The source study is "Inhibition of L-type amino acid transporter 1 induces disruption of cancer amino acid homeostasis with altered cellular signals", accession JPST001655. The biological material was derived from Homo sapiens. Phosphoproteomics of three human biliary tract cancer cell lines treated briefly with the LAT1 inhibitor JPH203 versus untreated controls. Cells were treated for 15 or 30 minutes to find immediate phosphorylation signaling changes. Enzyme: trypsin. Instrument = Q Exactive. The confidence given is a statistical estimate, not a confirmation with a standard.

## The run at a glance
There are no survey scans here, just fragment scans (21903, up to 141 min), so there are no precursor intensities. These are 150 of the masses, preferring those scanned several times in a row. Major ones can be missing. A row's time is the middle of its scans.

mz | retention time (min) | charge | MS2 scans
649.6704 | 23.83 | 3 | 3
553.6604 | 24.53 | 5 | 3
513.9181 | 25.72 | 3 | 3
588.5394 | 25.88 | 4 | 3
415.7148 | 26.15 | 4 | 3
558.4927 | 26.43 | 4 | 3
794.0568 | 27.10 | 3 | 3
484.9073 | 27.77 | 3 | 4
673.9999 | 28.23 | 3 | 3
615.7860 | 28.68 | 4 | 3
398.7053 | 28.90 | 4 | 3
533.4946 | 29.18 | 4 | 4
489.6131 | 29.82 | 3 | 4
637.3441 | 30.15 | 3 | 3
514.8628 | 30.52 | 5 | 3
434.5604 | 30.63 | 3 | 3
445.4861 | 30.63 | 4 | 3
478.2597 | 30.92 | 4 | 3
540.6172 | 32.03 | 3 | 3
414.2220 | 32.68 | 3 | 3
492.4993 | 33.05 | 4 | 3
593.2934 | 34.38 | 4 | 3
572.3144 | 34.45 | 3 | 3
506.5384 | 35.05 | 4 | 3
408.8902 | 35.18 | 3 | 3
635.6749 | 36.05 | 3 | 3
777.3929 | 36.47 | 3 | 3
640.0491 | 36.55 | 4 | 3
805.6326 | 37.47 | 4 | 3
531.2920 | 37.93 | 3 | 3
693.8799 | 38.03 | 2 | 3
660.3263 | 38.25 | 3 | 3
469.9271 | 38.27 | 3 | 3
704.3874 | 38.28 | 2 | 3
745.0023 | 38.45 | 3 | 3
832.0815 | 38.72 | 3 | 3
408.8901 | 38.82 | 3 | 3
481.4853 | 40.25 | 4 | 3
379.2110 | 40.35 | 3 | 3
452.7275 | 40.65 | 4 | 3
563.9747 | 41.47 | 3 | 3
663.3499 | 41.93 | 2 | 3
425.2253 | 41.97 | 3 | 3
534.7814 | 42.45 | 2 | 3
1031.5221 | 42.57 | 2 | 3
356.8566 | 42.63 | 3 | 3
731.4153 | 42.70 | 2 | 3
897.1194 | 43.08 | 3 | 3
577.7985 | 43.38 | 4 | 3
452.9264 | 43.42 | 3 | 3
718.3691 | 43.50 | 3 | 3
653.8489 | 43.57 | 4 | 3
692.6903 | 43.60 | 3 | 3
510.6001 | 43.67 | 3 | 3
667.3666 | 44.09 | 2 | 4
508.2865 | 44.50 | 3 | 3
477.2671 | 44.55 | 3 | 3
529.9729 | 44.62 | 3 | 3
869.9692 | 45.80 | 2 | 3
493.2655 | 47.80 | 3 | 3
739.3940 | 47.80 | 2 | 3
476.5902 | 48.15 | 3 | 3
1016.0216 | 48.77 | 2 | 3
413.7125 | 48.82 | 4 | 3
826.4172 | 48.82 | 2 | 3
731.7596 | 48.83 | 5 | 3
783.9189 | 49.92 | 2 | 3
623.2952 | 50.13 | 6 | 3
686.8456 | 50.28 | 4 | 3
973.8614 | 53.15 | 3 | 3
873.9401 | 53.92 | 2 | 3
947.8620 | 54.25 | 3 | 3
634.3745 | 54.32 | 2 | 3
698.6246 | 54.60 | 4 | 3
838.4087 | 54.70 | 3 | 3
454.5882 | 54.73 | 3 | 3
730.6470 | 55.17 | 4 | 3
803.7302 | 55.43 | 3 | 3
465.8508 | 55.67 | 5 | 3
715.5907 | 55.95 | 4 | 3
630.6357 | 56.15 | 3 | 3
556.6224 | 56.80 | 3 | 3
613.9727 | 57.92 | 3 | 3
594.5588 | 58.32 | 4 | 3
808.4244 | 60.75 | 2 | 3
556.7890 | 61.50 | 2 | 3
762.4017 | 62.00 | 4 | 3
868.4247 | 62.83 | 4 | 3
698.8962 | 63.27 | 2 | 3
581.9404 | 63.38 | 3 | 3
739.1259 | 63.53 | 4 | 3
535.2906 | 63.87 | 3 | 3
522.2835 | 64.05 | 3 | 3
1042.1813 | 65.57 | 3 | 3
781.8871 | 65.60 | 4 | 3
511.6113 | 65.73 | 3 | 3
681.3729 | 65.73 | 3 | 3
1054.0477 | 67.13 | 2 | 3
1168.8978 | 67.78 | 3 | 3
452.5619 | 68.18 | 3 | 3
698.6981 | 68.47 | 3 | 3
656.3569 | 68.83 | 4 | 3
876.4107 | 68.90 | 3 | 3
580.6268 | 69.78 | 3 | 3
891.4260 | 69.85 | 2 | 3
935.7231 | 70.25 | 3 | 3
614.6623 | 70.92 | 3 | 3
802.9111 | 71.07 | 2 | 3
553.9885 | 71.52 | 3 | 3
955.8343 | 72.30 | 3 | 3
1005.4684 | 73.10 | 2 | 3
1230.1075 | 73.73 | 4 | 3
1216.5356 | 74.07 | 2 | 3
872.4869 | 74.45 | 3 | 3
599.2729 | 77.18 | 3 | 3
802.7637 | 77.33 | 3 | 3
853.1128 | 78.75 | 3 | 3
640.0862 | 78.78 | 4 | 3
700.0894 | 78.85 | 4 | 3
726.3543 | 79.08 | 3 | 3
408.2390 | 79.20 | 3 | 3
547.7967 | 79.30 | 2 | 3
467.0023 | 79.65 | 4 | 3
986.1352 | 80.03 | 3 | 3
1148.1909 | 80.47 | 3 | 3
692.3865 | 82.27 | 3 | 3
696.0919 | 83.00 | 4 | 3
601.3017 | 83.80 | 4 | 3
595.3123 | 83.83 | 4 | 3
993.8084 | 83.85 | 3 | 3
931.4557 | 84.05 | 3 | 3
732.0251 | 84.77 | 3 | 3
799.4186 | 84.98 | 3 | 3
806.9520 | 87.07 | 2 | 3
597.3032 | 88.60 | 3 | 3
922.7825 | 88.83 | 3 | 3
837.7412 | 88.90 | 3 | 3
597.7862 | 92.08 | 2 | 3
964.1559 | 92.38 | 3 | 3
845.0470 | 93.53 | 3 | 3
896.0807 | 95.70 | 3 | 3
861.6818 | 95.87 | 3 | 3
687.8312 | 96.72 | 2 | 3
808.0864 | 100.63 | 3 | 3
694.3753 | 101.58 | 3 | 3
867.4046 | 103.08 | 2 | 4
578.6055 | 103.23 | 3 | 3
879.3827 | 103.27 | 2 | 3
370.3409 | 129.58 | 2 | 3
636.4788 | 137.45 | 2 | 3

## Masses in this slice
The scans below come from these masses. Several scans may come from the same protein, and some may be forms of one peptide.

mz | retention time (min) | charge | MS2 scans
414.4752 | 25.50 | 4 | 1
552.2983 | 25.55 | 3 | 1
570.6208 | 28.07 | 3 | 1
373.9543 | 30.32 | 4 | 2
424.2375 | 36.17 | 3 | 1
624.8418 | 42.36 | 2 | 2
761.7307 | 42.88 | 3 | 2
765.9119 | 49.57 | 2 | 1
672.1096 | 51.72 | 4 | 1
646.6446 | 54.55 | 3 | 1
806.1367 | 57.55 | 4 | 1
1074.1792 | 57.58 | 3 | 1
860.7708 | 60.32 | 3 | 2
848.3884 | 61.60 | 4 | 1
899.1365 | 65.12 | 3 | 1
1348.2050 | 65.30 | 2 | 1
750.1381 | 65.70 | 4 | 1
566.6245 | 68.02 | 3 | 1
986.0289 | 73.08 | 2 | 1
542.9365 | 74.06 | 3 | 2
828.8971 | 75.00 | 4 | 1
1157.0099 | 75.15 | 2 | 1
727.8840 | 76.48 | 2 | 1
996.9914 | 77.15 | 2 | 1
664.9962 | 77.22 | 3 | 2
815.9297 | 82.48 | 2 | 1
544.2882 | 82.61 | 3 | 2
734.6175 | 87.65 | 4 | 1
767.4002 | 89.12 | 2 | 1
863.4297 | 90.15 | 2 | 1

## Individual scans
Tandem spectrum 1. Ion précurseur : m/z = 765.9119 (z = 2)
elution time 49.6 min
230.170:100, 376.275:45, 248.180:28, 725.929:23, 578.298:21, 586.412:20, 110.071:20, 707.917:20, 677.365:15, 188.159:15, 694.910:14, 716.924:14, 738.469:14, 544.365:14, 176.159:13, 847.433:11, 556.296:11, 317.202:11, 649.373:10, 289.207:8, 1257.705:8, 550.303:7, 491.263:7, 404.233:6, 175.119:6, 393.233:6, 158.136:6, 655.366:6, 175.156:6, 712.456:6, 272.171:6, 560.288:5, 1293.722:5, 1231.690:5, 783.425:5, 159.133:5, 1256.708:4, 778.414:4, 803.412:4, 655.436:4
Marked peaks: no assignments
Shortlist: unassigned

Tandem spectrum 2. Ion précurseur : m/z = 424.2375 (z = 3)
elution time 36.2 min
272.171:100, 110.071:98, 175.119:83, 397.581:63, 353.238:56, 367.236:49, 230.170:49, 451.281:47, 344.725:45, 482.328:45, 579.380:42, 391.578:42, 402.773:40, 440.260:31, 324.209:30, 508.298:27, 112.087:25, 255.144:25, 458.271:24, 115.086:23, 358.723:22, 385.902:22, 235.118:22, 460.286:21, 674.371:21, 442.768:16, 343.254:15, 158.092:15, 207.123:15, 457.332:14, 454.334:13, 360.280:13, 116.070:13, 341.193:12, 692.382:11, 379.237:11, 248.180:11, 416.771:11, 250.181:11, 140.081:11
Marked peaks: 272.171 (y2), 110.071 (immonium H), 175.119 (y1), 367.236 (b4^2+), 230.170 (cleaved tag), 451.281 (b6-H3PO4^2+), 482.328 (b2-NH3), 579.380 (b3-NH3), 391.578 (p-H3PO4^3+), 440.260 (y4-H3PO4), 112.087 (immonium R-NH3), 255.144 (y2-NH3), 358.723 (b4-NH3^2+), 235.118 (int(PH)), 674.371 (y6-H3PO4), 343.254 (b1), 158.092 (y1-NH3), 207.123 (int(PH-CO)), 341.193 (y3-H3PO4), 416.771 (b5^2+), 250.181 (b2^2+)
Shortlist:
1. [+229.1629]-LRPHVS[+79.9663]PR (prob. 99%)
Source protein: Transcription factor RelB (RELB, Q01201)

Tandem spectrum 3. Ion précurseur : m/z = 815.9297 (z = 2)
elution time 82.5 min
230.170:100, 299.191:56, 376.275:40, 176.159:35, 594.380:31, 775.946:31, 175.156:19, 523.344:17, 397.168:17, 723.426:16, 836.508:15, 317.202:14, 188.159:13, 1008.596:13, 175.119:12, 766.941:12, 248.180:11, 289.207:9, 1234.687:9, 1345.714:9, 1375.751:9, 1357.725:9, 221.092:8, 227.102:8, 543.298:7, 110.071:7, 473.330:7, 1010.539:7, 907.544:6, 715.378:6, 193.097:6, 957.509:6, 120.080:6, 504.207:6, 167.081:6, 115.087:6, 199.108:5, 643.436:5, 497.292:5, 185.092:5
Marked peaks: 230.170 (cleaved tag), 376.275 (y1), 594.380 (y3), 523.344 (y2), 397.168 (b1), 723.426 (y4), 836.508 (y5), 1008.596 (y7), 766.941 (p-H3PO4^2+), 1234.687 (y9), 1010.539 (b8-H3PO4), 907.544 (y6), 120.080 (immonium F)
Shortlist:
1. [+229.1629]-S[+79.9663]PETALEAFK[+229.1629] (prob. 99%)
Source protein: Isoform 3 of Formin-1 (FMN1, Q68DA7-3)

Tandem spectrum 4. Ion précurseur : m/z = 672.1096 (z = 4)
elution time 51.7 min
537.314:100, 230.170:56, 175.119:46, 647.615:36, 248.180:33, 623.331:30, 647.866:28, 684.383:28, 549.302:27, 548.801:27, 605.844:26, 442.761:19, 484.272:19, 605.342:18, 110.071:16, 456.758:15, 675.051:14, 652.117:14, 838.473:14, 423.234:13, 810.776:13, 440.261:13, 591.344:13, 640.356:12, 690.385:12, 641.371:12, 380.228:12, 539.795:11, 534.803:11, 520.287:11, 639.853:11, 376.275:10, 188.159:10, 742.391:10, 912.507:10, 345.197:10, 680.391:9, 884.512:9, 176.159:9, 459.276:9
Marked peaks: 537.314 (y5), 230.170 (cleaved tag), 175.119 (y1), 549.302 (b8^2+ 13C), 548.801 (b8^2+), 605.844 (b9^2+ 13C), 484.272 (b2-NH3), 605.342 (b9^2+), 456.758 (b6^2+), 423.234 (y4-NH3), 440.261 (y4), 640.356 (y10-H3PO4^2+ 13C), 539.795 (b8-H2O^2+), 520.287 (y5-NH3), 639.853 (y10-H3PO4^2+), 912.507 (b6), 345.197 (b1), 680.391 (b4-NH3), 884.512 (a6)
Shortlist:
1. [+229.1629]-DRPVSQPSLVGS[+79.9663]K[+229.1629]EEPPPAR with an M+1 precursor (prob. 90%)
Source protein: Serine/threonine-protein kinase WNK1 (WNK1, Q9H4A3)

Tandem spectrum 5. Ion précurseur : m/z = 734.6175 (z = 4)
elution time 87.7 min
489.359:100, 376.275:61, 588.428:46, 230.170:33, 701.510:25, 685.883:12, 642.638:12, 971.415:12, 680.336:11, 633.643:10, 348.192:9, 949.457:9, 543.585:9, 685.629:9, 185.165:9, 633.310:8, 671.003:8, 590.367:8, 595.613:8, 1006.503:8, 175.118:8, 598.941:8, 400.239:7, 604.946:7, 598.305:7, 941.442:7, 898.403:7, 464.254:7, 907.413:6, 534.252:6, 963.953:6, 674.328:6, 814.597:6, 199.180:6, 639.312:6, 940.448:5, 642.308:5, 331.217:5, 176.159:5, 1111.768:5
Marked peaks: 489.359 (y2), 376.275 (y1), 588.428 (y3), 230.170 (cleaved tag), 701.510 (y4), 590.367 (y13^3+), 400.239 (b2-H3PO4), 814.597 (y5), 331.217 (b1), 1111.768 (y8)
Shortlist:
1. [+229.1629]-TS[+79.9663]S[+79.9663]EEEDSRREEPSLLLVLK[+229.1629] (prob. 40%)
2. [+229.1629]-TS[+79.9663]SEEEDS[+79.9663]RREEPSLLLVLK[+229.1629] (prob. 30%)
3. [+229.1629]-TSS[+79.9663]EEEDS[+79.9663]RREEPSLLLVLK[+229.1629] (prob. 10%)
4. something else (prob. 20%)
Too few site-determining ions to place the modification firmly.
Source protein: Inositol hexakisphosphate and diphosphoinositol-pentakisphosphate kinase 2 (PPIP5K2, O43314)

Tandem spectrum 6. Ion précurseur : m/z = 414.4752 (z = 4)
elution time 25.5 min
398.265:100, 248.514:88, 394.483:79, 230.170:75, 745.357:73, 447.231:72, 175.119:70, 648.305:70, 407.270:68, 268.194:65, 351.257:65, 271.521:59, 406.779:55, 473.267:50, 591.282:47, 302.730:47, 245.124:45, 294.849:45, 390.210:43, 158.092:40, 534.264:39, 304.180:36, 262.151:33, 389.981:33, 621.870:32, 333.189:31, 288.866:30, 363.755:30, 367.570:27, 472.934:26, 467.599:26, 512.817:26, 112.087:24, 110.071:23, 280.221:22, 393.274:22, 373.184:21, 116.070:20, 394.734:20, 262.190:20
Marked peaks: 248.514 (b2^3+), 230.170 (cleaved tag), 745.357 (y9), 447.231 (y5), 175.119 (y1), 648.305 (y8), 406.779 (b3-H3PO4^2+), 591.282 (y7), 245.124 (y2-NH3), 390.210 (y4), 158.092 (y1-NH3), 534.264 (y6), 304.180 (b3^3+), 262.151 (y2), 389.981 (p-H3PO4^4+), 333.189 (y3), 363.755 (b2-NH3^2+), 112.087 (immonium R-NH3), 373.184 (y9^2+)
Shortlist:
1. [+229.1629]-K[+229.1629]RS[+79.9663]PGGSGGASR (prob. 99%)
Source protein: Endoplasmic reticulum metallopeptidase 1 (ERMP1, Q7Z2K6)

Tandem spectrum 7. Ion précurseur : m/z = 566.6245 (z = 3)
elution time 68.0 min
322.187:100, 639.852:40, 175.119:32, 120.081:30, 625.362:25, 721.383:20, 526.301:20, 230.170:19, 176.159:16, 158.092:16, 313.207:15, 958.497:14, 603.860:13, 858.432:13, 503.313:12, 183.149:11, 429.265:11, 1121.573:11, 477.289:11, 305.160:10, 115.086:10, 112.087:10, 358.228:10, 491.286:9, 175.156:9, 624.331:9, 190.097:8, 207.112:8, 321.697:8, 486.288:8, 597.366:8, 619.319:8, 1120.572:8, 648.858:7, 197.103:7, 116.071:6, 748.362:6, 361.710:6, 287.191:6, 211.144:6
Marked peaks: 322.187 (y2), 639.852 (b11-H3PO4^2+), 175.119 (y1), 120.081 (immonium F), 625.362 (b5-NH3), 230.170 (cleaved tag), 158.092 (y1-NH3), 958.497 (y8-H3PO4), 183.149 (int(PL-CO)), 429.265 (b3), 305.160 (y2-NH3), 112.087 (immonium R-NH3), 358.228 (b2), 491.286 (b8^2+), 321.697 (b5^2+), 486.288 (b4), 619.319 (y5-H3PO4), 748.362 (y6-H3PO4), 361.710 (b6-NH3^2+), 287.191 (b1), 211.144 (int(PL))
Shortlist:
1. [+229.1629]-GAAGRPLELS[+79.9663]DFR (prob. 99%)
Source protein: Lamina-associated polypeptide 2, isoforms beta/gamma (TMPO, P42167)

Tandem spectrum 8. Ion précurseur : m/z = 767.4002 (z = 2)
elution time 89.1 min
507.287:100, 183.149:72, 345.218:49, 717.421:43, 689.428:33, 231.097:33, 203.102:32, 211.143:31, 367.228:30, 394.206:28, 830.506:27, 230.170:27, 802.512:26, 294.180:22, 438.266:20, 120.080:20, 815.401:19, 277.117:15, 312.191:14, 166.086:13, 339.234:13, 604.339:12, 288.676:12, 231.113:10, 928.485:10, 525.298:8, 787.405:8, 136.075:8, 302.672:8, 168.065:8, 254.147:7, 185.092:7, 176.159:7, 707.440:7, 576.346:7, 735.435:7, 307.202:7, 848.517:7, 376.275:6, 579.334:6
Marked peaks: 507.287 (b3-H3PO4), 717.421 (b5-H3PO4), 367.228 (b1), 830.506 (b6-H3PO4), 230.170 (cleaved tag), 294.180 (int(PIT-H2O)), 438.266 (b2), 120.080 (immonium F), 815.401 (b5), 277.117 (y2-H2O), 312.191 (int(PIT)), 166.086 (y1), 339.234 (a1), 604.339 (b4-H3PO4), 928.485 (b6), 787.405 (a5)
Shortlist:
1. [+229.1629]-HAS[+79.9663]PILPITEF (prob. 98%)
Source protein: Lamina-associated polypeptide 2, isoforms beta/gamma (TMPO, P42167)

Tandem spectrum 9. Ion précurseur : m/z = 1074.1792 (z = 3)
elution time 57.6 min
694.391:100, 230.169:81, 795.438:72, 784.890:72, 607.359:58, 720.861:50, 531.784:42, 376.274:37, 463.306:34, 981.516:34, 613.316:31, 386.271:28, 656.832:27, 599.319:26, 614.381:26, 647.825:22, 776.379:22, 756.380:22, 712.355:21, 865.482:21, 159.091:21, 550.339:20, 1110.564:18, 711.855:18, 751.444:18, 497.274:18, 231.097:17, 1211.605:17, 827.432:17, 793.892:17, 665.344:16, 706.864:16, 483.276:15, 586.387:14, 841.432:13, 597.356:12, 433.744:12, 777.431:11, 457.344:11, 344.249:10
Marked peaks: 694.391 (y5), 230.169 (cleaved tag), 795.438 (y6), 784.890 (b12-H3PO4^2+), 607.359 (y4), 720.861 (b10-H3PO4^2+), 531.784 (b7-H3PO4^2+), 376.274 (y1), 463.306 (y2), 981.516 (y7), 613.316 (b8-H3PO4^2+), 386.271 (b1), 656.832 (b9-H3PO4^2+), 614.381 (b3), 756.380 (b11-H3PO4^2+), 865.482 (b5), 159.091 (immonium W), 550.339 (y3), 1110.564 (y8), 751.444 (b4), 497.274 (b6^2+), 231.097 (int(TE)), 1211.605 (y9), 586.387 (a3), 841.432 (b13-H3PO4^2+), 597.356 (b3-NH3), 777.431 (y6-H2O), 457.344 (a2)
Shortlist:
1. [+229.1629]-RVEHNQS[+79.9663]YSQAGITETEWTSGSSK[+229.1629] (prob. 98%)
Source protein: Lamina-associated polypeptide 2, isoforms beta/gamma (TMPO, P42167)

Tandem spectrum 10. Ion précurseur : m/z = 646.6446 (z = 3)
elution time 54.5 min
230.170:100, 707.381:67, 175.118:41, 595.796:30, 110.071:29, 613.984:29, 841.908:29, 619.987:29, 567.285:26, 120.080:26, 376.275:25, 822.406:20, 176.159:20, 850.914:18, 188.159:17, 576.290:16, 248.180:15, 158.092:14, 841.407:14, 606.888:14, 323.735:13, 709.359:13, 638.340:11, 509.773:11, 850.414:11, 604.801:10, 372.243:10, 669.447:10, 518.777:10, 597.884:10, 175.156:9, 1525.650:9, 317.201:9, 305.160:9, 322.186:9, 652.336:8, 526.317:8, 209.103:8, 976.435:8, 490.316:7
Marked peaks: 230.170 (cleaved tag), 707.381 (y6), 175.118 (y1), 595.796 (b7-H3PO4^2+), 613.984 (p-H3PO4^3+), 567.285 (b6-H3PO4^2+), 120.080 (immonium F), 822.406 (y7), 158.092 (y1-NH3), 709.359 (b9-H3PO4^2+), 509.773 (b5-H3PO4^2+), 372.243 (b3-H3PO4^2+), 317.201 (b1), 305.160 (y2-NH3), 322.186 (y2), 652.336 (b8-H3PO4^2+)
Shortlist:
1. [+229.1629]-SK[+229.1629]S[+79.9663]C[+57.0215]DDGLNTFR (prob. 90%)
2. [+229.1629]-S[+79.9663]K[+229.1629]SC[+57.0215]DDGLNTFR (prob. 5%)
Too few site-determining ions to place the modification firmly.
Source protein: Rho GTPase-activating protein 23 (ARHGAP23, Q9P227)

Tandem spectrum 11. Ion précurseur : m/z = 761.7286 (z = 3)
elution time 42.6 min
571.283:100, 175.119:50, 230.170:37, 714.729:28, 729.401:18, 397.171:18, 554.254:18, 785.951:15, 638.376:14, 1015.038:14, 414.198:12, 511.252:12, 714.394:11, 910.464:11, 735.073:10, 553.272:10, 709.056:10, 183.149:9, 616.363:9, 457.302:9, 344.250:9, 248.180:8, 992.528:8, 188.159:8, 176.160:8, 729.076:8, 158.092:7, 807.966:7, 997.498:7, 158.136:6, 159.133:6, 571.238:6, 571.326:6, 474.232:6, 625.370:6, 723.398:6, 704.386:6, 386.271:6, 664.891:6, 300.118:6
Marked peaks: 571.283 (y5), 175.119 (y1), 230.170 (cleaved tag), 397.171 (int(PPSD)), 554.254 (y5-NH3), 638.376 (b8-H3PO4^2+), 910.464 (y8), 553.272 (y5-H2O), 457.302 (b4-H3PO4^2+), 729.076 (p-H3PO4^3+), 158.092 (y1-NH3), 807.966 (b11-H3PO4^2+), 997.498 (y9), 474.232 (y4), 386.271 (b1), 300.118 (int(PSD))
Shortlist:
1. [+229.1629]-RK[+229.1629]TS[+79.9663]SSTSPLEPPSDR (prob. 55%)
2. [+229.1629]-RK[+229.1629]T[+79.9663]SSSTSPLEPPSDR (prob. 25%)
3. something else (prob. 20%)
Too few site-determining ions to place the modification firmly.
Source protein: InaD-like protein (PATJ, Q8NI35), if the peptide is right

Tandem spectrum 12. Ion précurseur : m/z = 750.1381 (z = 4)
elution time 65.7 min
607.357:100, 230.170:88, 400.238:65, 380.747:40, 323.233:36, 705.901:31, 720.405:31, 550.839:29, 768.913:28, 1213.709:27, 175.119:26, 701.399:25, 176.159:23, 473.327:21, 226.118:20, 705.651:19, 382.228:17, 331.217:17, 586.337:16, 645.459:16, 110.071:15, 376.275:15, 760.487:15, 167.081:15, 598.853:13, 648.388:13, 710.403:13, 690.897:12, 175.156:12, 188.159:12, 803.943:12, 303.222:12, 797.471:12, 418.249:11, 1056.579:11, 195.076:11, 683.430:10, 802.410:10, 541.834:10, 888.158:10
Marked peaks: 607.357 (y8^2+), 230.170 (cleaved tag), 400.238 (b2-H3PO4), 380.747 (y4^2+), 323.233 (y3^2+), 720.405 (y10^2+), 1213.709 (y8), 175.119 (y1), 701.399 (int(DDIK[+229.1629])), 226.118 (int(PQ)), 331.217 (b1), 645.459 (y3), 760.487 (y4), 598.853 (b7-H3PO4^2+), 303.222 (a1), 797.471 (int(PLK[+229.1629]DN)), 683.430 (int(PLK[+229.1629]D)), 541.834 (b6-H3PO4^2+)
Shortlist:
1. [+229.1629]-TS[+79.9663]PLK[+229.1629]DNPS[+79.9663]PEPQLDDIK[+229.1629]R (prob. 98%)
Source protein: ELL-associated factor 1 (EAF1, Q96JC9)

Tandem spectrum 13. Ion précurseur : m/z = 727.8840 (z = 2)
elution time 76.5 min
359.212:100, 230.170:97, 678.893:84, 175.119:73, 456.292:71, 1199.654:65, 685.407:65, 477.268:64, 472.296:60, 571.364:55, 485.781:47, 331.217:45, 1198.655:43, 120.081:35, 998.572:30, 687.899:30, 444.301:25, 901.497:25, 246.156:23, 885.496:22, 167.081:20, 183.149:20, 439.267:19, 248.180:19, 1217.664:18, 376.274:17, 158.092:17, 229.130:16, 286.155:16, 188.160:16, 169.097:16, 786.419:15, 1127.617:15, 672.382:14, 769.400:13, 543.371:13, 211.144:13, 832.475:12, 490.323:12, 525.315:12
Marked peaks: 359.212 (b1), 230.170 (cleaved tag), 678.893 (p-H3PO4^2+), 175.119 (y1), 456.292 (y4), 685.407 (b4), 472.296 (b2), 571.364 (b3), 331.217 (a1), 120.081 (immonium F), 998.572 (y9-H3PO4), 444.301 (a2), 901.497 (b6-H3PO4), 246.156 (y2), 885.496 (y8-H3PO4), 183.149 (int(PI-CO)), 439.267 (y4-NH3), 158.092 (y1-NH3), 229.130 (y2-NH3), 786.419 (y7-H3PO4), 672.382 (y6-H3PO4), 543.371 (a3), 211.144 (int(PI)), 832.475 (b5), 525.315 (y5-H3PO4)
Shortlist:
1. [+229.1629]-EIVNFS[+79.9663]PIAR (prob. 99%)
Source protein: Mitogen-activated protein kinase 13 (MAPK13, O15264)

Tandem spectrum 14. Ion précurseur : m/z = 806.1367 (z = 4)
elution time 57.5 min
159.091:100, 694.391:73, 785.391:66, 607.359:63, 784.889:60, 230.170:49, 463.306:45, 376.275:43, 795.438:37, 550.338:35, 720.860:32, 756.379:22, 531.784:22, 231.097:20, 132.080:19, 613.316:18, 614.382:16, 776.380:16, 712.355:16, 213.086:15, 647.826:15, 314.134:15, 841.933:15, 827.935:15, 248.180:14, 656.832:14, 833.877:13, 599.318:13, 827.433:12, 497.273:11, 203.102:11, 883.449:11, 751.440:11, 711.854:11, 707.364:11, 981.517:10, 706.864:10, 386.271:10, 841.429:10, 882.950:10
Marked peaks: 159.091 (immonium W), 694.391 (y5), 785.391 (b12-H3PO4^2+ 13C), 607.359 (y4), 784.889 (b12-H3PO4^2+), 230.170 (cleaved tag), 463.306 (y2), 376.275 (y1), 795.438 (y6), 550.338 (y3), 720.860 (b10-H3PO4^2+), 756.379 (b11-H3PO4^2+), 531.784 (b7-H3PO4^2+), 231.097 (int(TE)), 613.316 (b8-H3PO4^2+), 614.382 (b3), 213.086 (int(TE-H2O)), 841.933 (b13-H3PO4^2+ 13C), 656.832 (b9-H3PO4^2+), 833.877 (b12^2+), 497.273 (b6^2+), 203.102 (int(TE-CO)), 751.440 (b4), 981.517 (y7), 386.271 (b1), 841.429 (b13-H3PO4^2+)
Shortlist:
1. [+229.1629]-RVEHNQS[+79.9663]YSQAGITETEWTSGSSK[+229.1629] with an M+1 precursor (prob. 98%)
Source protein: Lamina-associated polypeptide 2, isoforms beta/gamma (TMPO, P42167)

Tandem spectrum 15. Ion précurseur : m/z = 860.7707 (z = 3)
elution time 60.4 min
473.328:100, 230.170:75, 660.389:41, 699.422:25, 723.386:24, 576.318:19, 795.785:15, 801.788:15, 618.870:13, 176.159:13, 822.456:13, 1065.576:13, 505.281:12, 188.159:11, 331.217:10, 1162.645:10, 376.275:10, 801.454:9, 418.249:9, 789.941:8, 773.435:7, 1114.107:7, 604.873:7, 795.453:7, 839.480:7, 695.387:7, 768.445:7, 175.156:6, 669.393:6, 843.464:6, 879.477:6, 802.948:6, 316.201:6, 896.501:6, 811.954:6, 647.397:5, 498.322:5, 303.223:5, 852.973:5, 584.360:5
Marked peaks: 473.328 (y2), 230.170 (cleaved tag), 660.389 (b9-H3PO4^2+), 699.422 (y4), 723.386 (b5), 576.318 (b4), 618.870 (b8^2+), 822.456 (b6), 1065.576 (y8-H3PO4), 505.281 (b3), 331.217 (b1), 376.275 (y1), 418.249 (b2), 773.435 (b11-H3PO4^2+), 839.480 (y6-H3PO4), 695.387 (a5), 768.445 (y5-H3PO4), 879.477 (b7), 303.223 (a1), 584.360 (y3-H2O)
Shortlist:
1. [+229.1629]-TSSAFVGK[+229.1629]T[+79.9663]PEAS[+79.9663]PEPK[+229.1629] (prob. 99%)
Source protein: 26S proteasome non-ATPase regulatory subunit 1 (PSMD1, Q99460)

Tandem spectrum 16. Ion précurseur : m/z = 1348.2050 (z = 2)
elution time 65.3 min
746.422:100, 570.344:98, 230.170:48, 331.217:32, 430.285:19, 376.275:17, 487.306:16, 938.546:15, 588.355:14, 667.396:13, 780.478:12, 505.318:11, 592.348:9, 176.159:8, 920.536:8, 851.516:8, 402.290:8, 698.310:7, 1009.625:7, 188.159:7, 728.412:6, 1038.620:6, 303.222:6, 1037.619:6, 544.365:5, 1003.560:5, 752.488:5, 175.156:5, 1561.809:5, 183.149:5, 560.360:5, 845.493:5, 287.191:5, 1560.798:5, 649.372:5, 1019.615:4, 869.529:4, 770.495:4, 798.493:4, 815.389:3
Marked peaks: 746.422 (y5), 570.344 (b4-H2O), 230.170 (cleaved tag), 331.217 (b1), 430.285 (b2), 376.275 (y1), 487.306 (b3), 938.546 (b8-H3PO4), 588.355 (b4), 667.396 (b5-H2O), 780.478 (b6-H2O), 505.318 (y2), 592.348 (y3), 851.516 (b7-H2O), 402.290 (a2), 728.412 (y5-H2O), 1038.620 (b9-H3PO4 13C), 303.222 (a1), 1037.619 (b9-H3PO4), 1003.560 (y8), 1561.809 (y14 13C), 560.360 (a4), 845.493 (y6), 1560.798 (y14), 649.372 (y4), 869.529 (b7), 770.495 (a6), 798.493 (b6)
Shortlist:
1. [+229.1629]-TVGTPIAS[+79.9663]VPGSTNTGTVPGSEK[+229.1629] (prob. 95%)
Source protein: 26S proteasome non-ATPase regulatory subunit 1 (PSMD1, Q99460)

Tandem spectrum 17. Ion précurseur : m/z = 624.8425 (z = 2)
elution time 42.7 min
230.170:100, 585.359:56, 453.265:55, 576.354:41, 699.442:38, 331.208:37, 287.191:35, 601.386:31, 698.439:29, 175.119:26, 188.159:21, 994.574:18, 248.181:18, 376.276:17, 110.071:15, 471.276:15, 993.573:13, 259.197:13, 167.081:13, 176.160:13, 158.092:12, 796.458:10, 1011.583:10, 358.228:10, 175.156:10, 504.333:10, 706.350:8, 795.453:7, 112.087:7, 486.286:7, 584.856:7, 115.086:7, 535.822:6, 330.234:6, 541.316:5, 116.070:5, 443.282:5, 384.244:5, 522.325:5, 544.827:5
Marked peaks: 230.170 (cleaved tag), 453.265 (b3-H3PO4), 287.191 (b1), 601.386 (y4), 698.439 (y5), 376.276 (y1), 259.197 (a1), 504.333 (y3), 384.244 (b2)
Shortlist:
1. [+229.1629]-GPS[+79.9663]PPGAK[+229.1629] (prob. 99%)
Source protein: ATPase WRNIP1 (WRNIP1, Q96S55)

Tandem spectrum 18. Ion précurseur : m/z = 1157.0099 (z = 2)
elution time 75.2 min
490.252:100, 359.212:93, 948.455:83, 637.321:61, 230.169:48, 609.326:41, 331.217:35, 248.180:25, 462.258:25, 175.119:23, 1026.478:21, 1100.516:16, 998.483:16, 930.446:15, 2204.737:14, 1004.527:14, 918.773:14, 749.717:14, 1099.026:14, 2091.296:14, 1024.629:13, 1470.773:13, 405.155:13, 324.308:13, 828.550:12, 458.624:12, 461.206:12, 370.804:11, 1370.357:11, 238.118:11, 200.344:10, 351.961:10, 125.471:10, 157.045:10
Marked peaks: 490.252 (b2), 359.212 (b1), 948.455 (y9), 637.321 (b3), 230.169 (cleaved tag), 609.326 (a3), 331.217 (a1), 462.258 (a2), 175.119 (y1), 1026.478 (b6), 998.483 (a6), 930.446 (y9-H2O), 405.155 (y3-NH3), 461.206 (int(PYEA))
Shortlist:
1. [+229.1629]-EMFPYEAST[+79.9663]PTGISASC[+57.0215]R (prob. 60%)
2. [+229.1629]-EMFPYEAS[+79.9663]TPTGISASC[+57.0215]R (prob. 30%)
Too few site-determining ions to place the modification firmly.
Source protein: Lamina-associated polypeptide 2, isoforms beta/gamma (TMPO, P42167)

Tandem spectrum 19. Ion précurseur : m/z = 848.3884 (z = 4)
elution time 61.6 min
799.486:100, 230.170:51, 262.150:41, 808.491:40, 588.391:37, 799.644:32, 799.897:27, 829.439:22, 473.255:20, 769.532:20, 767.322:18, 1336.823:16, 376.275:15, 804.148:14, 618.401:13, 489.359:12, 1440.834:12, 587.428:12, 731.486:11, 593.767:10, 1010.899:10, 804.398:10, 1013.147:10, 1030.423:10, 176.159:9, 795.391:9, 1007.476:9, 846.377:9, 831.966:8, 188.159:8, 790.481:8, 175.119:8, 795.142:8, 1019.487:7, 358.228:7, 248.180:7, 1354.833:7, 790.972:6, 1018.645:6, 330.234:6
Marked peaks: 230.170 (cleaved tag), 588.391 (y6^2+), 376.275 (y1), 618.401 (y3), 489.359 (y2), 731.486 (y4), 593.767 (b9-NH3^2+), 1030.423 (b8-NH3), 831.966 (y10^2+), 358.228 (b1), 330.234 (a1)
Shortlist:
1. [+229.1629]-QNGSNDSDRY[+79.9663]S[+79.9663]DNEEDSK[+229.1629]IELK[+229.1629] (prob. 25%)
2. [+229.1629]-QNGS[+79.9663]NDS[+79.9663]DRYSDNEEDSK[+229.1629]IELK[+229.1629] (prob. 20%)
3. [+229.1629]-QNGS[+79.9663]NDSDRYS[+79.9663]DNEEDSK[+229.1629]IELK[+229.1629] (prob. 10%)
4. [+229.1629]-QNGSNDS[+79.9663]DRYS[+79.9663]DNEEDSK[+229.1629]IELK[+229.1629] (prob. 10%)
5. something else (prob. 35%)
Too few site-determining ions to place the modification firmly.
Source protein: Lamina-associated polypeptide 2, isoforms beta/gamma (TMPO, P42167), if the peptide is right

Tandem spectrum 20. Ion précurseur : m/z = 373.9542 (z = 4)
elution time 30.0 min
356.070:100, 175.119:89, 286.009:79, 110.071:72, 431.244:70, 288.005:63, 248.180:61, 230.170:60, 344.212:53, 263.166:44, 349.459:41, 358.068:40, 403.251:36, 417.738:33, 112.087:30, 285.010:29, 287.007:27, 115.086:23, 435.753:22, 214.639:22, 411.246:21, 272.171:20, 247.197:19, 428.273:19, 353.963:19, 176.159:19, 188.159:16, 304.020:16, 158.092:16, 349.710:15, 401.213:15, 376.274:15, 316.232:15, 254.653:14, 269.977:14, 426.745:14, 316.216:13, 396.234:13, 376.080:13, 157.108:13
Marked peaks: 175.119 (y1), 431.244 (b2), 230.170 (cleaved tag), 344.212 (b1), 263.166 (y4^2+), 349.459 (p-H3PO4^4+), 403.251 (a2), 112.087 (immonium R-NH3), 435.753 (b6-H3PO4^2+), 214.639 (y3^2+), 411.246 (y3-NH3), 428.273 (y3), 158.092 (y1-NH3), 349.710 (p-H3PO4^4+ 13C), 254.653 (y4-NH3^2+), 316.216 (a1), 157.108 (y1-H2O)
Shortlist:
1. [+229.1629]-NSISRT[+79.9663]PPRR (prob. 80%)
2. [+229.1629]-NSIS[+79.9663]RTPPRR (prob. 20%)
Too few site-determining ions to place the modification firmly.
Source protein: Katanin p80 WD40 repeat-containing subunit B1 (KATNB1, Q9BVA0)

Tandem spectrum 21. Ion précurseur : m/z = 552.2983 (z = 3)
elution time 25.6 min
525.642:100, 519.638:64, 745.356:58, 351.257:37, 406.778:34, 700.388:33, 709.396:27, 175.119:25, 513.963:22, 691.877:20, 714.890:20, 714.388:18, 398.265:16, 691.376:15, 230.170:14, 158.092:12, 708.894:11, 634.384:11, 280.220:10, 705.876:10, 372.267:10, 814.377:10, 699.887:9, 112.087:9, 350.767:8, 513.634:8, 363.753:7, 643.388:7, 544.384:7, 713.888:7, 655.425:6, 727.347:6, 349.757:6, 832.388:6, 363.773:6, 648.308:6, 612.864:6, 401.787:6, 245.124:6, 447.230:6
The same neutral mass as scan 6, in a different charge state and at about the same time. Recurring here: scan 6's y1, y5, y8 and y9.
Marked peaks: 519.638 (p-H3PO4^3+), 745.356 (y9), 406.778 (b3-H3PO4^2+), 175.119 (y1), 230.170 (cleaved tag), 158.092 (y1-NH3), 372.267 (b2^2+), 814.377 (y10-H3PO4), 112.087 (immonium R-NH3), 363.753 (b2-NH3^2+), 727.347 (y9-H2O), 648.308 (y8), 612.864 (b9-H3PO4^2+), 245.124 (y2-NH3), 447.230 (y5)
Shortlist:
1. [+229.1629]-K[+229.1629]RS[+79.9663]PGGSGGASR (prob. 99%)
Source protein: Endoplasmic reticulum metallopeptidase 1 (ERMP1, Q7Z2K6)

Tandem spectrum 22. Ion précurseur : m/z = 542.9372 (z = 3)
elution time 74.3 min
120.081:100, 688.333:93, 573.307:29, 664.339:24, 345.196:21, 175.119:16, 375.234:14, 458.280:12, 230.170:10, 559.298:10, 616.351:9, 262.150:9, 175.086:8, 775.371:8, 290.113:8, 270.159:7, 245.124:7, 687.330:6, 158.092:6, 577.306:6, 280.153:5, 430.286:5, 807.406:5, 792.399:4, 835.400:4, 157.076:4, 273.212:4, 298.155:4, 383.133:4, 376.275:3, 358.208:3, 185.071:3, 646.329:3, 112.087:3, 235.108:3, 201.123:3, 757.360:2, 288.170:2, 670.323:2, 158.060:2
Marked peaks: no assignments
Shortlist: unknown

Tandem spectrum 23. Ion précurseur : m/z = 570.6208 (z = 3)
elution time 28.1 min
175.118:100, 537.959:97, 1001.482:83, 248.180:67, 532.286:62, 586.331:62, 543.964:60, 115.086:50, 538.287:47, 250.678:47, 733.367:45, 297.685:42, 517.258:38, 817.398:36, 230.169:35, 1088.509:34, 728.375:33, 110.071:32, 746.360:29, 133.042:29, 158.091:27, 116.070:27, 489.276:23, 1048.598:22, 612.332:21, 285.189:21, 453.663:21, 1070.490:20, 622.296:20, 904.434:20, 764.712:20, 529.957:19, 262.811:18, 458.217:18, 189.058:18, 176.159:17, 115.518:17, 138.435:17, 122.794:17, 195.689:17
Marked peaks: 175.118 (y1), 537.959 (p-H3PO4^3+), 1001.482 (y9), 586.331 (y5), 817.398 (y7), 230.169 (cleaved tag), 746.360 (y6), 133.042 (immonium C(cam)), 158.091 (y1-NH3), 489.276 (y4), 1070.490 (y10-H3PO4), 904.434 (y8)
Shortlist:
1. [+229.1629]-RRS[+79.9663]PSAC[+57.0215]PQVSR (prob. 98%)
Source protein: Isoform 3 of NAD-dependent protein deacetylase sirtuin-7 (SIRT7, Q9NRC8-3)

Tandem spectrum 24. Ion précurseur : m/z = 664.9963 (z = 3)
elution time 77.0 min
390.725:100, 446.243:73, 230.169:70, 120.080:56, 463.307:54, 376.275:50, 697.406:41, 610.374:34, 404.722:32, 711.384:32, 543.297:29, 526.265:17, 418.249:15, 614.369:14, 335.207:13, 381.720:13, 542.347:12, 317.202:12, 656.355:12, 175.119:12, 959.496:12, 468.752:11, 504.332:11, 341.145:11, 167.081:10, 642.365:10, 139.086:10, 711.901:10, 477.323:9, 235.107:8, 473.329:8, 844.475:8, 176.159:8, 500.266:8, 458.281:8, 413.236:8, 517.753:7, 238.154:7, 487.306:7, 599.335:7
Marked peaks: 446.243 (b2), 230.169 (cleaved tag), 120.080 (immonium F), 463.307 (y2), 376.275 (y1), 697.406 (y4), 610.374 (y3), 711.384 (b5-H3PO4), 543.297 (b3), 418.249 (a2), 614.369 (a4), 317.202 (b1), 959.496 (y6), 341.145 (int(PQD)), 642.365 (b4), 235.107 (int(FS)), 844.475 (y5)
Shortlist:
1. [+229.1629]-SEPVS[+79.9663]PQDFSFSK[+229.1629] (prob. 99%)
Source protein: Nuclear receptor-interacting protein 1 (NRIP1, P48552)

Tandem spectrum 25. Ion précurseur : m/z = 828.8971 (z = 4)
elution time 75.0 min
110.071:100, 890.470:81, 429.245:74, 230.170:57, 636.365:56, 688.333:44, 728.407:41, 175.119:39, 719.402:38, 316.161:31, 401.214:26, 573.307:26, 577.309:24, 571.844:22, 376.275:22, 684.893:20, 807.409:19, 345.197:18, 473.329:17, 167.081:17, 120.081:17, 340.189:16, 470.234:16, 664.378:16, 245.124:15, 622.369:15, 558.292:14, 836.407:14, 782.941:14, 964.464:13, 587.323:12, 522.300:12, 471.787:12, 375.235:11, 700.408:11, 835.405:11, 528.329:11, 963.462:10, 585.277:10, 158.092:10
Marked peaks: 110.071 (immonium H), 890.470 (y8), 230.170 (cleaved tag), 636.365 (b7^2+), 728.407 (b9^2+), 175.119 (y1), 719.402 (b9-H2O^2+), 571.844 (b6^2+), 684.893 (b8^2+), 120.081 (immonium F), 340.189 (int(PEL)), 664.378 (y6), 245.124 (y2-NH3), 522.300 (y4), 471.787 (b4^2+), 375.235 (y3), 528.329 (b5^2+), 158.092 (y1-NH3)
Shortlist:
1. [+229.1629]-EK[+229.1629]PELSEPSHLNGPS[+79.9663]S[+79.9663]DPEAAFLSR (prob. 55%)
2. [+229.1629]-EK[+229.1629]PELSEPS[+79.9663]HLNGPSS[+79.9663]DPEAAFLSR (prob. 20%)
3. [+229.1629]-EK[+229.1629]PELSEPS[+79.9663]HLNGPS[+79.9663]SDPEAAFLSR (prob. 15%)
Too few site-determining ions to place the modification firmly.
Source protein: Serine/threonine-protein kinase WNK1 (WNK1, Q9H4A3)

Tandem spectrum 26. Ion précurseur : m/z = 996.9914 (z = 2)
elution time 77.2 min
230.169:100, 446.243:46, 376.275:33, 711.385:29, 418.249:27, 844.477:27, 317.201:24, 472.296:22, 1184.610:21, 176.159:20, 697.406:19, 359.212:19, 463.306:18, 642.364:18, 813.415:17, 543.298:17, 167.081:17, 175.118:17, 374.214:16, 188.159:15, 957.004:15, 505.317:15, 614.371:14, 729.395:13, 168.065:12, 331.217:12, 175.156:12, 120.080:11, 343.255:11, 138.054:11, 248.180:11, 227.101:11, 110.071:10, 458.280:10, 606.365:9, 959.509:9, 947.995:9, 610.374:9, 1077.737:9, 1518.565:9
The same neutral mass as scan 24, in a different charge state and at about the same time. Recurring here: that scan's b3, b4, y1, y2, y3, y4, y5 and y6.
Marked peaks: 230.169 (cleaved tag), 446.243 (b2), 376.275 (y1), 711.385 (b5-H3PO4), 418.249 (a2), 844.477 (y5), 317.201 (b1), 1184.610 (y8), 697.406 (y4), 463.306 (y2), 642.364 (b4), 543.298 (b3), 614.371 (a4), 120.080 (immonium F), 227.101 (int(EP)), 959.509 (y6), 947.995 (p-H3PO4^2+), 610.374 (y3)
Shortlist:
1. [+229.1629]-SEPVS[+79.9663]PQDFSFSK[+229.1629] (prob. 99%)
Source protein: Nuclear receptor-interacting protein 1 (NRIP1, P48552)

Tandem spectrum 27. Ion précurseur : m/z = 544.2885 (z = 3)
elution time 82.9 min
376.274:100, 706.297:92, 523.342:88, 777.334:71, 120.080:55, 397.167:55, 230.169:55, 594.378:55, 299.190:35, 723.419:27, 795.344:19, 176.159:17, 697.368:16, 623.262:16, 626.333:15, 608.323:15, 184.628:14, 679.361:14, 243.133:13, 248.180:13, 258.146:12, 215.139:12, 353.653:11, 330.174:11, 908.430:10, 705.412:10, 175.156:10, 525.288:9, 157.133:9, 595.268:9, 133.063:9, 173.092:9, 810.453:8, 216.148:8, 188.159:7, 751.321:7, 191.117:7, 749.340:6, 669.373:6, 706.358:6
The same neutral mass as scan 3, in a different charge state and at about the same time. Shared peaks include scan 3's b1, y1, y2, y3 and y4.
Marked peaks: 376.274 (y1), 706.297 (b4-H2O), 523.342 (y2), 777.334 (b5-H2O), 120.080 (immonium F), 397.167 (b1), 230.169 (cleaved tag), 594.378 (y3), 723.419 (y4), 795.344 (b5), 697.368 (b5-H3PO4), 623.262 (b3), 626.333 (b4-H3PO4), 243.133 (int(LE)), 215.139 (int(LE-CO)), 908.430 (b6), 705.412 (y4-H2O), 525.288 (b3-H3PO4), 595.268 (a3), 173.092 (int(TA)), 810.453 (b6-H3PO4)
Shortlist:
1. [+229.1629]-S[+79.9663]PETALEAFK[+229.1629] (prob. 99%)
Source protein: Isoform 3 of Formin-1 (FMN1, Q68DA7-3)

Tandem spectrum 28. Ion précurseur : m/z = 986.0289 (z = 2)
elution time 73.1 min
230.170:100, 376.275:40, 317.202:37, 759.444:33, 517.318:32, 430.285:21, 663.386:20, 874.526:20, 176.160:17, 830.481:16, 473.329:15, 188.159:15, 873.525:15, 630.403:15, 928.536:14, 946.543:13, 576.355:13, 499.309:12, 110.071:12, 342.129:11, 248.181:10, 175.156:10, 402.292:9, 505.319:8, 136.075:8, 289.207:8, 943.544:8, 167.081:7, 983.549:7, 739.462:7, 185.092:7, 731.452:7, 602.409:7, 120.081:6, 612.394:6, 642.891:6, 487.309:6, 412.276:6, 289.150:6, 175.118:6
Marked peaks: 230.170 (cleaved tag), 376.275 (y1), 317.202 (b1), 759.444 (b5), 517.318 (b3), 430.285 (b2), 663.386 (y4), 830.481 (b6), 873.525 (y6), 630.403 (b4), 576.355 (y3), 499.309 (b3-H2O), 402.292 (a2), 505.319 (y2), 289.207 (a1), 731.452 (a5), 602.409 (a4), 612.394 (b4-H2O), 487.309 (y2-H2O), 412.276 (b2-H2O)
Shortlist:
1. [+229.1629]-SLSLEATS[+79.9663]PLSAEK[+229.1629] (prob. 85%)
2. [+229.1629]-SLSLEAT[+79.9663]SPLSAEK[+229.1629] (prob. 15%)
Too few site-determining ions to place the modification firmly.
Source protein: Partner and localizer of BRCA2 (PALB2, Q86YC2)

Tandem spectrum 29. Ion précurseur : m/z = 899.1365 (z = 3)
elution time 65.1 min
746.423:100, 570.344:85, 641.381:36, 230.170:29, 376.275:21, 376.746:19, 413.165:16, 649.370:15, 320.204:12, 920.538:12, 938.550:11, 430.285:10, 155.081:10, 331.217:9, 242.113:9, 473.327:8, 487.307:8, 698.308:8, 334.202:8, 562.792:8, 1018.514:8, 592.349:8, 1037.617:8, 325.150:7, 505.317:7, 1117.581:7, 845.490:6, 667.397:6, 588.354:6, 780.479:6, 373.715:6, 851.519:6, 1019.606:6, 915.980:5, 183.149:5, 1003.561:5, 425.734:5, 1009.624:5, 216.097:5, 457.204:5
The same neutral mass as scan 16, at another charge and at about the same time. A modification may sit on another residue here, which would move the fragments between the two sites. The peaks in common include that scan's b3, y1, y2, y3, y4, y5, y6 and y8.
Marked peaks: 746.423 (y5), 570.344 (b4-H3PO4), 230.170 (cleaved tag), 376.275 (y1), 649.370 (y4), 938.550 (b8-H3PO4), 430.285 (b2), 155.081 (int(PG)), 331.217 (b1), 242.113 (int(PGS)), 487.307 (b3), 1018.514 (b8-H2O), 592.349 (y3), 1037.617 (b9-H3PO4), 505.317 (y2), 1117.581 (b9-H2O), 845.490 (y6), 667.397 (b5-H3PO4), 780.479 (b6-H3PO4), 373.715 (y5^2+), 851.519 (b7-H3PO4), 1003.561 (y8), 216.097 (int(TN)), 457.204 (int(PGSTN))
Shortlist:
1. [+229.1629]-TVGT[+79.9663]PIASVPGSTNTGTVPGSEK[+229.1629] (prob. 99%)
Source protein: 26S proteasome non-ATPase regulatory subunit 1 (PSMD1, Q99460)

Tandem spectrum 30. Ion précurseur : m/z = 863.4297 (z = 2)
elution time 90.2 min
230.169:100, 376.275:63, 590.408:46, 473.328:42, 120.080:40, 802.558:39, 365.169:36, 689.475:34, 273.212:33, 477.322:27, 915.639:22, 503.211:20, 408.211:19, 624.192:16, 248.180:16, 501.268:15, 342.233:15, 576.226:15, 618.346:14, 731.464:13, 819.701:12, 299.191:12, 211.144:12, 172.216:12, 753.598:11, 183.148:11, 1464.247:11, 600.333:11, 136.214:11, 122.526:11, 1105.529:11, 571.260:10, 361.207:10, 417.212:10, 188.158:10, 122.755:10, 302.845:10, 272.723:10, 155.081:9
Marked peaks: 230.169 (cleaved tag), 376.275 (y1), 590.408 (y3), 120.080 (immonium F), 689.475 (y4), 477.322 (y2)
Shortlist:
1. [+42.0106]-PEFLEDPS[+79.9663]VLTK[+229.1629] (prob. 40%)
2. something else (prob. 60%)
Source protein: Lamina-associated polypeptide 2, isoforms beta/gamma (TMPO, P42167), if the peptide is right

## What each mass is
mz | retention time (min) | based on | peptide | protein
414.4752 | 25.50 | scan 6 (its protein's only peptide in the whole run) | [+229.1629]-K[+229.1629]RS[+79.9663]PGGSGGASR | ERMP1 (rests on one peptide)
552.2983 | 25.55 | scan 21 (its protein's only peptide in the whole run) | [+229.1629]-K[+229.1629]RS[+79.9663]PGGSGGASR | ERMP1 (rests on one peptide)
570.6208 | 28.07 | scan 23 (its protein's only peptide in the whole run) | [+229.1629]-RRS[+79.9663]PSAC[+57.0215]PQVSR | SIRT7 (rests on one peptide)
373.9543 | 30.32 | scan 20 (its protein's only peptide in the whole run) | [+229.1629]-NSISRT[+79.9663]PPRR (site uncertain) | KATNB1 (rests on one peptide)
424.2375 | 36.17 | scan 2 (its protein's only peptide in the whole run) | [+229.1629]-LRPHVS[+79.9663]PR | RELB (rests on one peptide)
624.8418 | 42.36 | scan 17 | [+229.1629]-GPS[+79.9663]PPGAK[+229.1629] | WRNIP1
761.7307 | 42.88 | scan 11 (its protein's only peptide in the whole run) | [+229.1629]-RK[+229.1629]TS[+79.9663]SSTSPLEPPSDR (uncertain) | PATJ, if the peptide is right (rests on one peptide)
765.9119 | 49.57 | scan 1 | unknown | -
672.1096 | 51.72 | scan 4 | [+229.1629]-DRPVSQPSLVGS[+79.9663]K[+229.1629]EEPPPAR with an M+1 precursor | WNK1
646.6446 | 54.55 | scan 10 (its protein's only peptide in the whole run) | [+229.1629]-SK[+229.1629]S[+79.9663]C[+57.0215]DDGLNTFR (site uncertain) | ARHGAP23 (rests on one peptide)
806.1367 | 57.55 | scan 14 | [+229.1629]-RVEHNQS[+79.9663]YSQAGITETEWTSGSSK[+229.1629] with an M+1 precursor | TMPO
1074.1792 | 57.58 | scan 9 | [+229.1629]-RVEHNQS[+79.9663]YSQAGITETEWTSGSSK[+229.1629] | TMPO
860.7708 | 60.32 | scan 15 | [+229.1629]-TSSAFVGK[+229.1629]T[+79.9663]PEAS[+79.9663]PEPK[+229.1629] | PSMD1
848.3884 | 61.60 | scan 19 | [+229.1629]-QNGSNDSDRY[+79.9663]S[+79.9663]DNEEDSK[+229.1629]IELK[+229.1629] (only a guess) | TMPO, if the peptide is right
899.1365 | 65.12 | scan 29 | [+229.1629]-TVGT[+79.9663]PIASVPGSTNTGTVPGSEK[+229.1629] | PSMD1
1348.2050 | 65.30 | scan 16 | [+229.1629]-TVGTPIAS[+79.9663]VPGSTNTGTVPGSEK[+229.1629] | PSMD1
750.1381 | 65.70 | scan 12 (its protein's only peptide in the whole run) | [+229.1629]-TS[+79.9663]PLK[+229.1629]DNPS[+79.9663]PEPQLDDIK[+229.1629]R | EAF1 (rests on one peptide)
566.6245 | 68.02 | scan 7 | [+229.1629]-GAAGRPLELS[+79.9663]DFR | TMPO
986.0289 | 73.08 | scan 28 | [+229.1629]-SLSLEATS[+79.9663]PLSAEK[+229.1629] (site uncertain) | PALB2
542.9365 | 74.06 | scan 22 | unknown | -
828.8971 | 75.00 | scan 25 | [+229.1629]-EK[+229.1629]PELSEPSHLNGPS[+79.9663]S[+79.9663]DPEAAFLSR (site uncertain) | WNK1
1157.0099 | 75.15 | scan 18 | [+229.1629]-EMFPYEAST[+79.9663]PTGISASC[+57.0215]R (site uncertain) | TMPO
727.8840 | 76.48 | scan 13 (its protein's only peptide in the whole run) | [+229.1629]-EIVNFS[+79.9663]PIAR | MAPK13 (rests on one peptide)
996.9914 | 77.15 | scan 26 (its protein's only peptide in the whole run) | [+229.1629]-SEPVS[+79.9663]PQDFSFSK[+229.1629] | NRIP1 (rests on one peptide)
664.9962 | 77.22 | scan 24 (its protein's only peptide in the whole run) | [+229.1629]-SEPVS[+79.9663]PQDFSFSK[+229.1629] | NRIP1 (rests on one peptide)
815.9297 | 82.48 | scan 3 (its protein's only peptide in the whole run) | [+229.1629]-S[+79.9663]PETALEAFK[+229.1629] | FMN1 (rests on one peptide)
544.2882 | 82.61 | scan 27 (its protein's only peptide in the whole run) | [+229.1629]-S[+79.9663]PETALEAFK[+229.1629] | FMN1 (rests on one peptide)
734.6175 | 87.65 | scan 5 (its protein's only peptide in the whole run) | [+229.1629]-TS[+79.9663]S[+79.9663]EEEDSRREEPSLLLVLK[+229.1629] (site uncertain) | PPIP5K2 (rests on one peptide)
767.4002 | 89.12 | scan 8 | [+229.1629]-HAS[+79.9663]PILPITEF | TMPO
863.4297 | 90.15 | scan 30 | [+42.0106]-PEFLEDPS[+79.9663]VLTK[+229.1629] (only a guess) | TMPO, if the peptide is right

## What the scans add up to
- Scans 4 and 25: 2 peptides of Serine/threonine-protein kinase WNK1 (WNK1, Q9H4A3). These scans cover residues 163-182 and 1997-2021 of its 2382 residues.
- Scans 7, 8, 9, 14 and 18: 4 peptides of Lamina-associated polypeptide 2, isoforms beta/gamma (TMPO, P42167). These scans cover residues 216-239, 304-314, 347-364 and 369-381 of its 454 residues. Scans 19 and 30 may belong here too.
- Scans 15, 16 and 29: 2 peptides of 26S proteasome non-ATPase regulatory subunit 1 (PSMD1, Q99460). These scans cover residues 270-292 and 303-319 of its 953 residues.